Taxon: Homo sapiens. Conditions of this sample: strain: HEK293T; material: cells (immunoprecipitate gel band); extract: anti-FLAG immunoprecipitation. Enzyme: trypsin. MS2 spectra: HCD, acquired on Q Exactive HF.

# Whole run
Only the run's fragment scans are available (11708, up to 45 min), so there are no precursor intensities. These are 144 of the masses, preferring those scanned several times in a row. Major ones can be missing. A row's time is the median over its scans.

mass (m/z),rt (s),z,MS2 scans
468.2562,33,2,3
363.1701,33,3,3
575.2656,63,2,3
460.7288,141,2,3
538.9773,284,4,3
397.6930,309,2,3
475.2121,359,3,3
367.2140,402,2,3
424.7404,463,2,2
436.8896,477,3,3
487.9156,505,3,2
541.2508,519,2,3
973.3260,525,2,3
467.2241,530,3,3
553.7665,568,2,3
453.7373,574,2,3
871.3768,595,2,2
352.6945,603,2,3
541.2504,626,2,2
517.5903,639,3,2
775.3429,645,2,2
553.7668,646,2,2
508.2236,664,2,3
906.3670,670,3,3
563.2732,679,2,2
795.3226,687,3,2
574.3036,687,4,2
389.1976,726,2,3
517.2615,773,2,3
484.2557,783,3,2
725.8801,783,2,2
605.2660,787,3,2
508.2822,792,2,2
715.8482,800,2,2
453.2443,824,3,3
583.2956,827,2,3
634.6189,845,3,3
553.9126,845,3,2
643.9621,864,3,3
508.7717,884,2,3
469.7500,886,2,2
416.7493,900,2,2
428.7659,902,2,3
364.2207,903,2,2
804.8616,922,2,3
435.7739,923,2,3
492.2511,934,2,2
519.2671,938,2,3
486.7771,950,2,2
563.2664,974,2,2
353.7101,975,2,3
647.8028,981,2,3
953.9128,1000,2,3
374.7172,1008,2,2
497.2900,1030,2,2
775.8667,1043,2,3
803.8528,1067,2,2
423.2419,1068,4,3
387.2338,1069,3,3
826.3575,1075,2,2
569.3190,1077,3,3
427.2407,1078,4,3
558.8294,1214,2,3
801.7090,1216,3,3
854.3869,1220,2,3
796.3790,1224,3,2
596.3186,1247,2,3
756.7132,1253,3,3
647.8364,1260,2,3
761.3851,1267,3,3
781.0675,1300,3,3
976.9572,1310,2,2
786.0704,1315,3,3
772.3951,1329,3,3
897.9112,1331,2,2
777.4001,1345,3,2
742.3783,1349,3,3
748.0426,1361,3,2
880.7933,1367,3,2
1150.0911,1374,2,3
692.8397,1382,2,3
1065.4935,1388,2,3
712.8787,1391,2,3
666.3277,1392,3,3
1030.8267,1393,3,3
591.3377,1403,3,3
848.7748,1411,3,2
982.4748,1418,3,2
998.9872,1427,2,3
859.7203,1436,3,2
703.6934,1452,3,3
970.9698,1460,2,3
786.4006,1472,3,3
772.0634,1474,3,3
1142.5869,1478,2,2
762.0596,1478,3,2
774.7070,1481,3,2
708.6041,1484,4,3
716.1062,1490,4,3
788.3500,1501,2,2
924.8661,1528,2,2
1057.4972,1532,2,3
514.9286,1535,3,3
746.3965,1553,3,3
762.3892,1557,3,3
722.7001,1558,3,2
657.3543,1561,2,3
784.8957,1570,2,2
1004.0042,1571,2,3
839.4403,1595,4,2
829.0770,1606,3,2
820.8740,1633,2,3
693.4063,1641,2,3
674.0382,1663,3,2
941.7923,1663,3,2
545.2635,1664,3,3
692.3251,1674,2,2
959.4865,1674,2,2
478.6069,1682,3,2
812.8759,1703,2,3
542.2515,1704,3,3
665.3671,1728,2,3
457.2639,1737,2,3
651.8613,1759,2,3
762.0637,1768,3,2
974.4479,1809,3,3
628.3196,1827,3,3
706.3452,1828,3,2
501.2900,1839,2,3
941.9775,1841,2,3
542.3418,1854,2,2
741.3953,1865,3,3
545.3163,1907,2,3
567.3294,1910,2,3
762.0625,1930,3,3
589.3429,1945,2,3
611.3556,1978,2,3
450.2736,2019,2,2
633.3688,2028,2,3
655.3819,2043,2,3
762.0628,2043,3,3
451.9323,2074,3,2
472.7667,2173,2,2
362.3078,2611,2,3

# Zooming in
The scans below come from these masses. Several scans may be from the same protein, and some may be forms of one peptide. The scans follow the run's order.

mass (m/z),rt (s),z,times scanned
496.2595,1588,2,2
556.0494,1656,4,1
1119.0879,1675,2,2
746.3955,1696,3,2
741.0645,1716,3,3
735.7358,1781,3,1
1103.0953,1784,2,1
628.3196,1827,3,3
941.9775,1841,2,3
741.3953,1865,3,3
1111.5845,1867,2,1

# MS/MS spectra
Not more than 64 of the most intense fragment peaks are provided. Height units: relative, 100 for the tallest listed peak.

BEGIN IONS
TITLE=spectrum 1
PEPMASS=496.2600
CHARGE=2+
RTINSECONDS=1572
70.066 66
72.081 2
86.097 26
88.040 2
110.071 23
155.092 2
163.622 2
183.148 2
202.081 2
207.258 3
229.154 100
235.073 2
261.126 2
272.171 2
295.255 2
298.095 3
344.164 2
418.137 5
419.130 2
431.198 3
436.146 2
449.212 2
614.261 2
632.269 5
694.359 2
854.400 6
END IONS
Assigned peaks: 229.154 = y(2), 202.081 = b(2), 436.146 = b(4), 418.137 = b(4)-H2O, 419.130 = b(4)-NH3, 632.269 = b(6)-H2O, 235.073 = internal-SM(+15.99), 261.126 = internal-M(+15.99)L, 70.066 = Imm-P, 86.097 = Imm-L/I
Leading candidate: NSSM(+15.99)LTLPL
Confidence: low, 50%
Runners-up: another sequence or form - low, 50%
Source protein: Ubl carboxyl-terminal hydrolase 18 (USP18, Q9UMW8), if the peptide is right

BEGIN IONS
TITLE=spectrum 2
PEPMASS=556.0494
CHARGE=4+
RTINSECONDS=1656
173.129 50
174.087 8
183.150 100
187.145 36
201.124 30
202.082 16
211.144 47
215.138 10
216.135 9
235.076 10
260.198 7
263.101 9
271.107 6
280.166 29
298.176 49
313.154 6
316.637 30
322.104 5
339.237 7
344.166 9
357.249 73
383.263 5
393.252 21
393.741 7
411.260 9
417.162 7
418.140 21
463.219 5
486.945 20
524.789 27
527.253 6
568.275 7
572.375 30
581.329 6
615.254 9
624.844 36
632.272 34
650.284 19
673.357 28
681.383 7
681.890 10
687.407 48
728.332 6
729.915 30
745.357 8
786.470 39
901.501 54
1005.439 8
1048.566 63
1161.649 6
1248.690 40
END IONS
Assigned peaks: 260.198 = y(2), 357.249 = y(3), 572.375 = y(5), 687.407 = y(6), 786.470 = y(7), 393.741 = y(7)²⁺, 901.501 = y(8), 1048.566 = y(9), 524.789 = y(9)²⁺, 1161.649 = y(10), 581.329 = y(10)²⁺, 1248.690 = y(11), 624.844 = y(11)²⁺, 681.383 = y(12)²⁺, 729.915 = y(13)²⁺, 486.945 = y(13)³⁺, 202.082 = b(2), 650.284 = b(6), 339.237 = y(3)-H2O, 271.107 = b(3)-H2O, 418.140 = b(4)-H2O, 632.272 = b(6)-H2O, 745.357 = b(7)-H2O, 174.087 = a(2), 173.129 = internal-LS-CO, 183.150 = internal-LP-CO, 187.145 = internal-LT-CO, 201.124 = internal-LS, 211.144 = internal-LP, 215.138 = internal-LT, 216.135 = internal-SK, 235.076 = internal-SM(+15.99), 263.101 = internal-FD, 280.166 = internal-PLS-H2O, 298.176 = internal-PLS, 322.104 = internal-SSM(+15.99), 411.260 = internal-LPLS, 417.162 = internal-DVDS, 463.219 = internal-SLFD, 673.357 = internal-PLSLFD, 681.890 = y(12)²⁺ M+1
Leading candidate: NSSM(+15.99)LTLPLSLFDVDSKPLK
Confidence: very high, 99%
Runners-up: none found
Source protein: Ubl carboxyl-terminal hydrolase 18 (USP18, Q9UMW8)

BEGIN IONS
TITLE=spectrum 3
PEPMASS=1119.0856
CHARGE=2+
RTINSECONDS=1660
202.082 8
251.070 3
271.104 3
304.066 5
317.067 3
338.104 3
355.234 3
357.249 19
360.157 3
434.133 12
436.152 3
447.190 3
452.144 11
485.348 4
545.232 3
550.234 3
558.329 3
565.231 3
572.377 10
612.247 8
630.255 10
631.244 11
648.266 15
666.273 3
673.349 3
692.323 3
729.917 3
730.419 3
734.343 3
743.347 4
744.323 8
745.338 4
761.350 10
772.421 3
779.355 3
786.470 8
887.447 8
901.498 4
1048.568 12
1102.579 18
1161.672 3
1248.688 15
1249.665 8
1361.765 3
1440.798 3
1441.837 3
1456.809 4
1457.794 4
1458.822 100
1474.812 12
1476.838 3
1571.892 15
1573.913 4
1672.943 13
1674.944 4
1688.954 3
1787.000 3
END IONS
Relative to scan 2, the neutral mass is about 15.99 Da heavier. Recurring here: that scan's y(3), y(5), y(7), y(8), y(9), y(10), y(11) and y(13)²⁺. Moved by the same mass: that scan's b(6) to 666.273.
Assigned peaks: 357.249 = y(3), 485.348 = y(4), 572.377 = y(5), 786.470 = y(7), 901.498 = y(8), 1048.568 = y(9), 1161.672 = y(10), 1248.688 = y(11), 1361.765 = y(12), 1458.822 = y(13), 729.917 = y(13)²⁺, 1571.892 = y(14), 1672.943 = y(15), 202.082 = b(2), 452.144 = b(4), 565.231 = b(5), 666.273 = b(6), 779.355 = b(7), 1440.798 = y(13)-H2O, 271.104 = b(3)-H2O, 434.133 = b(4)-H2O, 648.266 = b(6)-H2O, 761.350 = b(7)-H2O, 251.070 = internal-SM(+31.99), 338.104 = internal-SSM(+31.99), 558.329 = internal-PLSLF, 730.419 = y(13)²⁺ M+1
Leading candidate: NSSM(+31.99)LTLPLSLFDVDSKPLK
Confidence: high, 90%
Runners-up: none found
Source protein: Ubl carboxyl-terminal hydrolase 18 (USP18, Q9UMW8)

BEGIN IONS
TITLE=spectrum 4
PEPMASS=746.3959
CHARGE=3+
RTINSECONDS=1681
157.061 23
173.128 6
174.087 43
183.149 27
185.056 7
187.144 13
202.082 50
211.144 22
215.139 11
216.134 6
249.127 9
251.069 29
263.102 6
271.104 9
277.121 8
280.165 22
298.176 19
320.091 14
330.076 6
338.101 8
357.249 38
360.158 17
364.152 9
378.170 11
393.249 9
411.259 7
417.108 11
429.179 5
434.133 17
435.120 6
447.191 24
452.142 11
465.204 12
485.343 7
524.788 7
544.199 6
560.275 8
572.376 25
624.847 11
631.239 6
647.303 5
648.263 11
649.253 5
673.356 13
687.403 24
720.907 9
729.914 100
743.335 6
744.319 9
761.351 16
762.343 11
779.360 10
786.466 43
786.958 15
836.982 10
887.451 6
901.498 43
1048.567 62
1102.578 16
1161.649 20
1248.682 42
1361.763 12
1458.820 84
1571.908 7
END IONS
The same neutral mass as scan 3, at another charge and at about the same time. Recurring here: that scan's y(8), y(9), y(10), y(11), y(12), y(13), y(13)²⁺ and y(14).
Assigned peaks: 357.249 = y(3), 485.343 = y(4), 572.376 = y(5), 687.403 = y(6), 786.466 = y(7), 901.498 = y(8), 1048.567 = y(9), 524.788 = y(9)²⁺, 1161.649 = y(10), 1248.682 = y(11), 624.847 = y(11)²⁺, 1361.763 = y(12), 1458.820 = y(13), 729.914 = y(13)²⁺, 1571.908 = y(14), 836.982 = y(15)²⁺, 202.082 = b(2), 452.142 = b(4), 779.360 = b(7), 720.907 = y(13)-H2O²⁺, 185.056 = b(2)-NH3, 271.104 = b(3)-H2O, 434.133 = b(4)-H2O, 435.120 = b(4)-NH3, 648.263 = b(6)-H2O, 649.253 = b(6)-NH3, 761.351 = b(7)-H2O, 174.087 = a(2), 183.149 = internal-LP-CO, 187.144 = internal-LT-CO, 211.144 = internal-LP, 215.139 = internal-LT, 216.134 = internal-SK, 249.127 = internal-M(+31.99)L-CO, 251.069 = internal-SM(+31.99), 263.102 = internal-FD, 277.121 = internal-M(+31.99)L, 280.165 = internal-PLS-H2O, 298.176 = internal-PLS, 320.091 = internal-SSM(+31.99)-H2O, 338.101 = internal-SSM(+31.99), 360.158 = internal-M(+31.99)LT-H2O, 364.152 = internal-SM(+31.99)L, 378.170 = internal-M(+31.99)LT, 411.259 = internal-LPLS, 465.204 = internal-SM(+31.99)LT, 673.356 = internal-PLSLFD
Leading candidate: NSSM(+31.99)LTLPLSLFDVDSKPLK
Confidence: high, 90%
Runners-up: none found
Source protein: Ubl carboxyl-terminal hydrolase 18 (USP18, Q9UMW8)

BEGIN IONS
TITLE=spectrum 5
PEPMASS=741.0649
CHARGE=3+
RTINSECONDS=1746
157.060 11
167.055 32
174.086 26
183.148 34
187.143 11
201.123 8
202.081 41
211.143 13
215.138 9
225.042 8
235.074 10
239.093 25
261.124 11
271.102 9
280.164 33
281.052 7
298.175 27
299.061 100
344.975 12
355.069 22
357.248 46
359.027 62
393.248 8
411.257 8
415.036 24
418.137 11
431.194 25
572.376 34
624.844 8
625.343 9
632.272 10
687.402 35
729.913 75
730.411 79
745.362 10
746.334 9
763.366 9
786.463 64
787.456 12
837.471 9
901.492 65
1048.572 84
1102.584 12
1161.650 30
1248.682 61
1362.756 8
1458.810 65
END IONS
Same neutral mass as scan 2, at another charge. The peaks in common include that scan's y(6), y(7), y(8), y(9), y(10), y(11), y(11)²⁺ and y(13)²⁺.
Assigned peaks: 357.248 = y(3), 572.376 = y(5), 687.402 = y(6), 786.463 = y(7), 901.492 = y(8), 1048.572 = y(9), 1161.650 = y(10), 1248.682 = y(11), 624.844 = y(11)²⁺, 1458.810 = y(13), 729.913 = y(13)²⁺, 202.081 = b(2), 763.366 = b(7), 271.102 = b(3)-H2O, 418.137 = b(4)-H2O, 632.272 = b(6)-H2O, 745.362 = b(7)-H2O, 746.334 = b(7)-NH3, 174.086 = a(2), 183.148 = internal-LP-CO, 187.143 = internal-LT-CO, 201.123 = internal-LS, 211.143 = internal-LP, 215.138 = internal-LT, 235.074 = internal-SM(+15.99), 261.124 = internal-M(+15.99)L, 280.164 = internal-PLS-H2O, 298.175 = internal-PLS, 411.257 = internal-LPLS, 625.343 = y(11)²⁺ M+1, 730.411 = y(13)²⁺ M+1
Leading candidate: NSSM(+15.99)LTLPLSLFDVDSKPLK
Confidence: very high, 99%
Runners-up: none found
Source protein: Ubl carboxyl-terminal hydrolase 18 (USP18, Q9UMW8)

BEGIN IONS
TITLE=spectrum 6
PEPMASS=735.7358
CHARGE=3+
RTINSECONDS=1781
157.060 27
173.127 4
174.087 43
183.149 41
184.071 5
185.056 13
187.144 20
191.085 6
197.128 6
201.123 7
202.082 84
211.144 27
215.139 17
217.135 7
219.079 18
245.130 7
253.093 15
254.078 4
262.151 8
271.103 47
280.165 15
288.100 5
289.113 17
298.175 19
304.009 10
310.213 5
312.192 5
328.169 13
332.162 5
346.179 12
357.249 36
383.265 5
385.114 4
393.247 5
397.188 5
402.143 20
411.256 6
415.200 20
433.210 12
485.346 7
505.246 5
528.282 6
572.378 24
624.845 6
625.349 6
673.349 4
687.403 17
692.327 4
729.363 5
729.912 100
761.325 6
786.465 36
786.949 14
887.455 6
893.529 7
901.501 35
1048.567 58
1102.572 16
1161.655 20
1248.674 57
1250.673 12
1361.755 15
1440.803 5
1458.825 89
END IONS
Compared with scan 2, this peptide measures about 15.98 Da lighter. Shared peaks include scan 2's y(6), y(7), y(8), y(9), y(10), y(11), y(11)²⁺ and y(13)²⁺.
Assigned peaks: 357.249 = y(3), 485.346 = y(4), 572.378 = y(5), 687.403 = y(6), 786.465 = y(7), 901.501 = y(8), 1048.567 = y(9), 1161.655 = y(10), 1248.674 = y(11), 624.845 = y(11)²⁺, 1361.755 = y(12), 1458.825 = y(13), 729.912 = y(13)²⁺, 893.529 = y(16)²⁺, 202.082 = b(2), 289.113 = b(3), 1440.803 = y(13)-H2O, 184.071 = b(2)-H2O, 185.056 = b(2)-NH3, 271.103 = b(3)-H2O, 402.143 = b(4)-H2O, 729.363 = b(7)-H2O, 174.087 = a(2), 173.127 = internal-LS-CO, 183.149 = internal-LP-CO, 187.144 = internal-LT-CO, 191.085 = internal-SM-CO, 197.128 = internal-LT-H2O, 201.123 = internal-LS, 211.144 = internal-LP, 215.139 = internal-LT, 217.135 = internal-ML-CO, 219.079 = internal-SM, 245.130 = internal-ML, 280.165 = internal-PLS-H2O, 298.175 = internal-PLS, 312.192 = internal-TLP, 328.169 = internal-MLT-H2O, 332.162 = internal-SML, 346.179 = internal-MLT, 433.210 = internal-SMLT, 625.349 = y(11)²⁺ M+1
Leading candidate: NSSMLTLPLSLFDVDSKPLK
Confidence: very high, 99%
Runners-up: none found
Source protein: Ubl carboxyl-terminal hydrolase 18 (USP18, Q9UMW8)

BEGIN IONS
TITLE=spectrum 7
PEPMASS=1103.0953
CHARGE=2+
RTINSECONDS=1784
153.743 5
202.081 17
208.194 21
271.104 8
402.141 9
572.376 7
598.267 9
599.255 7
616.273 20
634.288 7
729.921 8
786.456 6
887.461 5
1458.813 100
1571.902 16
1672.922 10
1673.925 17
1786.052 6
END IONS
The same neutral mass as scan 6, at another charge and at about the same time. Shared peaks include that scan's b(2), y(5), y(13) and y(13)²⁺.
Assigned peaks: 572.376 = y(5), 1458.813 = y(13), 729.921 = y(13)²⁺, 1571.902 = y(14), 786.456 = y(14)²⁺, 1672.922 = y(15), 1786.052 = y(16), 202.081 = b(2), 634.288 = b(6), 271.104 = b(3)-H2O, 402.141 = b(4)-H2O, 616.273 = b(6)-H2O, 1673.925 = y(15) M+1
Leading candidate: NSSMLTLPLSLFDVDSKPLK
Confidence: high, 90%
Runners-up: none found
Source protein: Ubl carboxyl-terminal hydrolase 18 (USP18, Q9UMW8)

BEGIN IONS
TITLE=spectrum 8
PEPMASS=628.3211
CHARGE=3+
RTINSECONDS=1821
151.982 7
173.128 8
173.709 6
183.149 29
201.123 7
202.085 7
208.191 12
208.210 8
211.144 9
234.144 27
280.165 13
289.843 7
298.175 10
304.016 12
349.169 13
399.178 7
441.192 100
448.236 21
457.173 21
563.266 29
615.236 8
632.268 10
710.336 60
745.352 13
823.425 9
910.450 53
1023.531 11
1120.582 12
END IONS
Compared with scan 2, this peptide measures about 338.23 Da lighter. Shared peaks include scan 2's b(2). Moved by the same mass: that scan's y(5) to 234.144 (y(2) here), y(7) to 448.236 (y(4) here), y(8) to 563.266 (y(5) here), y(9) to 710.336 (y(6) here), y(10) to 823.425 (y(7) here).
Assigned peaks: 234.144 = y(2), 349.169 = y(3), 448.236 = y(4), 563.266 = y(5), 710.336 = y(6), 823.425 = y(7), 910.450 = y(8), 1023.531 = y(9), 1120.582 = y(10), 202.085 = b(2), 632.268 = b(6)-H2O, 745.352 = b(7)-H2O, 173.128 = internal-LS-CO, 183.149 = internal-LP-CO, 201.123 = internal-LS, 211.144 = internal-LP, 280.165 = internal-PLS-H2O, 298.175 = internal-PLS
Leading candidate: NSSM(+15.99)LTLPLSLFDVDSK
Confidence: very high, 99%
Runners-up: none found
Source protein: Ubl carboxyl-terminal hydrolase 18 (USP18, Q9UMW8)

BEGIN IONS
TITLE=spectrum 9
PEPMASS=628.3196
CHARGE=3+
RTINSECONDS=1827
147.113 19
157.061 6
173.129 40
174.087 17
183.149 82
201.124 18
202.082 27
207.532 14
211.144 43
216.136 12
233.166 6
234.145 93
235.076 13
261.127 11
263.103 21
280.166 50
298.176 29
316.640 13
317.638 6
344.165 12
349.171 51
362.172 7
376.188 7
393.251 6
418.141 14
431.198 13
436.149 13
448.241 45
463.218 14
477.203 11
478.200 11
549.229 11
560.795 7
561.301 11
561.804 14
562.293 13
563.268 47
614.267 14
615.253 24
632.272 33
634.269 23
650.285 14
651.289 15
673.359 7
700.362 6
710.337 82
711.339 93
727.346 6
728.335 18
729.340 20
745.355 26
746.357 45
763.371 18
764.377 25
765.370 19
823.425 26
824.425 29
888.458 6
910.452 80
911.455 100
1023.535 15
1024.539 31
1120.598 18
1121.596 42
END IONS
The same precursor as scan 8 and at about the same time. The peaks in common include scan 8's y(3), y(4), y(5), y(6), y(7), y(8), y(9) and y(10).
Assigned peaks: 147.113 = y(1), 234.145 = y(2), 349.171 = y(3), 448.241 = y(4), 563.268 = y(5), 710.337 = y(6), 823.425 = y(7), 910.452 = y(8), 1023.535 = y(9), 1120.598 = y(10), 560.795 = y(10)²⁺, 202.082 = b(2), 436.149 = b(4), 549.229 = b(5), 650.285 = b(6), 763.371 = b(7), 216.136 = y(2)-H2O, 418.141 = b(4)-H2O, 632.272 = b(6)-H2O, 745.355 = b(7)-H2O, 174.087 = a(2), 173.129 = internal-LS-CO, 183.149 = internal-LP-CO, 201.124 = internal-LS, 211.144 = internal-LP, 235.076 = internal-SM(+15.99), 261.127 = internal-M(+15.99)L, 263.103 = internal-FD, 280.166 = internal-PLS-H2O, 298.176 = internal-PLS, 344.165 = internal-M(+15.99)LT-H2O, 362.172 = internal-M(+15.99)LT, 376.188 = internal-LFD, 463.218 = internal-SLFD, 673.359 = internal-PLSLFD
Leading candidate: NSSM(+15.99)LTLPLSLFDVDSK
Confidence: very high, 99%
Runners-up: none found
Source protein: Ubl carboxyl-terminal hydrolase 18 (USP18, Q9UMW8)

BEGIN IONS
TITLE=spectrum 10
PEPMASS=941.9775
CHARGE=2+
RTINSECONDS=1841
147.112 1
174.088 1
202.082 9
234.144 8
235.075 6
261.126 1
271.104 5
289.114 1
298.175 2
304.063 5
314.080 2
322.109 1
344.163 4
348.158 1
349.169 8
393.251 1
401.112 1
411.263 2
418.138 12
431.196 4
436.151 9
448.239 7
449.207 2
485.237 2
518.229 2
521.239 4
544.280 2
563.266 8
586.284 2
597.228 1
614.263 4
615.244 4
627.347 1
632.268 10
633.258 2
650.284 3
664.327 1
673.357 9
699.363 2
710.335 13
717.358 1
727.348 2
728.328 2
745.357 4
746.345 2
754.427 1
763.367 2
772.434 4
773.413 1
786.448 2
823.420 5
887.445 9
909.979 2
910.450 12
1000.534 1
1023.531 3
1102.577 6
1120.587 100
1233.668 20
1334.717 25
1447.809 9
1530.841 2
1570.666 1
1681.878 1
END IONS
Same neutral mass as scan 8, in a different charge state and at about the same time. Recurring here: scan 8's y(3), y(4), y(5), y(6), y(7), y(8), y(9) and y(10).
Assigned peaks: 147.112 = y(1), 234.144 = y(2), 349.169 = y(3), 448.239 = y(4), 563.266 = y(5), 710.335 = y(6), 823.420 = y(7), 910.450 = y(8), 1023.531 = y(9), 1120.587 = y(10), 1233.668 = y(11), 1334.717 = y(12), 1447.809 = y(13), 1681.878 = y(15), 202.082 = b(2), 289.114 = b(3), 436.151 = b(4), 650.284 = b(6), 763.367 = b(7), 1102.577 = y(10)-H2O, 1530.841 = y(14)-CH4SO, 271.104 = b(3)-H2O, 418.138 = b(4)-H2O, 485.237 = b(5)-CH4SO, 586.284 = b(6)-CH4SO, 632.268 = b(6)-H2O, 633.258 = b(6)-NH3, 699.363 = b(7)-CH4SO, 745.357 = b(7)-H2O, 746.345 = b(7)-NH3, 174.088 = a(2), 909.979 = parent-CH4SO²⁺, 235.075 = internal-SM(+15.99), 261.126 = internal-M(+15.99)L, 298.175 = internal-PLS, 322.109 = internal-SSM(+15.99), 348.158 = internal-SM(+15.99)L, 411.263 = internal-LPLS, 449.207 = internal-SM(+15.99)LT, 673.357 = internal-PLSLFD
Leading candidate: NSSM(+15.99)LTLPLSLFDVDSK
Confidence: very high, 99%
Runners-up: none found
Source protein: Ubl carboxyl-terminal hydrolase 18 (USP18, Q9UMW8)

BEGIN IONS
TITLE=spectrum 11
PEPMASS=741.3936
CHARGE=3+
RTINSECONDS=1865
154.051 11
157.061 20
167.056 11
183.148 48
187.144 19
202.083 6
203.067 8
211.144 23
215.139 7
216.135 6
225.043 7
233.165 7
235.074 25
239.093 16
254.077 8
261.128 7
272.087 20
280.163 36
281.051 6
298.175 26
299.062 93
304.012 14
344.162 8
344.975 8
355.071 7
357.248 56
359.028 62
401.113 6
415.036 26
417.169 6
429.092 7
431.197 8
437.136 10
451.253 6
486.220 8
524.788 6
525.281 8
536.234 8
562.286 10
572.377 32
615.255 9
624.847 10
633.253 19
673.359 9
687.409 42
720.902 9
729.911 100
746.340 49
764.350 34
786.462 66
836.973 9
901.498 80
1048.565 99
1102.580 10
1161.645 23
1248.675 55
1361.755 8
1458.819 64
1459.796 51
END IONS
Relative to scan 5, the neutral mass is about 0.99 Da heavier. The peaks in common include that scan's y(7), y(8), y(9), y(10), y(11), y(11)²⁺, y(13) and y(13)²⁺. Shifted by that mass: scan 5's b(2) to 203.067, b(7) to 764.350.
Assigned peaks: 357.248 = y(3), 572.377 = y(5), 687.409 = y(6), 786.462 = y(7), 901.498 = y(8), 451.253 = y(8)²⁺, 1048.565 = y(9), 524.788 = y(9)²⁺, 1161.645 = y(10), 1248.675 = y(11), 624.847 = y(11)²⁺, 1361.755 = y(12), 1458.819 = y(13), 729.911 = y(13)²⁺, 836.973 = y(15)²⁺, 203.067 = b(2), 437.136 = b(4), 764.350 = b(7), 720.902 = y(13)-H2O²⁺, 272.087 = b(3)-H2O, 486.220 = b(5)-CH4SO, 633.253 = b(6)-H2O, 746.340 = b(7)-H2O, 183.148 = internal-LP-CO, 187.144 = internal-LT-CO, 211.144 = internal-LP, 215.139 = internal-LT, 216.135 = internal-SK, 235.074 = internal-SM(+15.99), 261.128 = internal-M(+15.99)L, 280.163 = internal-PLS-H2O, 298.175 = internal-PLS, 673.359 = internal-PLSLFD
Leading candidate: N(+0.98)SSM(+15.99)LTLPLSLFDVDSKPLK
Confidence: high, 95%
Runners-up: none found
Source protein: Ubl carboxyl-terminal hydrolase 18 (USP18, Q9UMW8)

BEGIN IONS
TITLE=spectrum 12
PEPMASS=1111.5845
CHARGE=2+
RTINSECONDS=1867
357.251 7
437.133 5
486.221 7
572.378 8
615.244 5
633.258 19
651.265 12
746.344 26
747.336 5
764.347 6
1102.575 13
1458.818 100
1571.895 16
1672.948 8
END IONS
Same neutral mass as scan 11, in a different charge state and at about the same time. Recurring here: that scan's b(4), b(7), y(3), y(5) and y(13).
Assigned peaks: 357.251 = y(3), 572.378 = y(5), 1458.818 = y(13), 1571.895 = y(14), 1672.948 = y(15), 437.133 = b(4), 651.265 = b(6), 764.347 = b(7), 486.221 = b(5)-CH4SO, 633.258 = b(6)-H2O, 746.344 = b(7)-H2O, 1102.575 = parent-H2O²⁺
Leading candidate: N(+0.98)SSM(+15.99)LTLPLSLFDVDSKPLK
Confidence: high, 85%
Runners-up: another sequence or form - very low, 15%
Source protein: Ubl carboxyl-terminal hydrolase 18 (USP18, Q9UMW8)

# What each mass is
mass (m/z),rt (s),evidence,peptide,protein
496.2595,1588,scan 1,NSSM(+15.99)LTLPL (uncertain),"USP18, if the peptide is right"
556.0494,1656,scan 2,NSSM(+15.99)LTLPLSLFDVDSKPLK,USP18
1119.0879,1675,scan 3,NSSM(+31.99)LTLPLSLFDVDSKPLK,USP18
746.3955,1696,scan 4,NSSM(+31.99)LTLPLSLFDVDSKPLK,USP18
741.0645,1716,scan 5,NSSM(+15.99)LTLPLSLFDVDSKPLK,USP18
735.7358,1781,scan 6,NSSMLTLPLSLFDVDSKPLK,USP18
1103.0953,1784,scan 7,NSSMLTLPLSLFDVDSKPLK,USP18
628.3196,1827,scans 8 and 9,NSSM(+15.99)LTLPLSLFDVDSK,USP18
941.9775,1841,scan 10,NSSM(+15.99)LTLPLSLFDVDSK,USP18
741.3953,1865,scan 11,N(+0.98)SSM(+15.99)LTLPLSLFDVDSKPLK,USP18
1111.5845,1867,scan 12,N(+0.98)SSM(+15.99)LTLPLSLFDVDSKPLK,USP18

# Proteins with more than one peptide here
- Scans 2, 3, 4, 5, 6, 7, 8, 9, 10, 11 and 12: 2 peptides of Ubl carboxyl-terminal hydrolase 18 (USP18, Q9UMW8). These scans cover residues 188-207 of its 372 residues. Scan 1 may belong here too.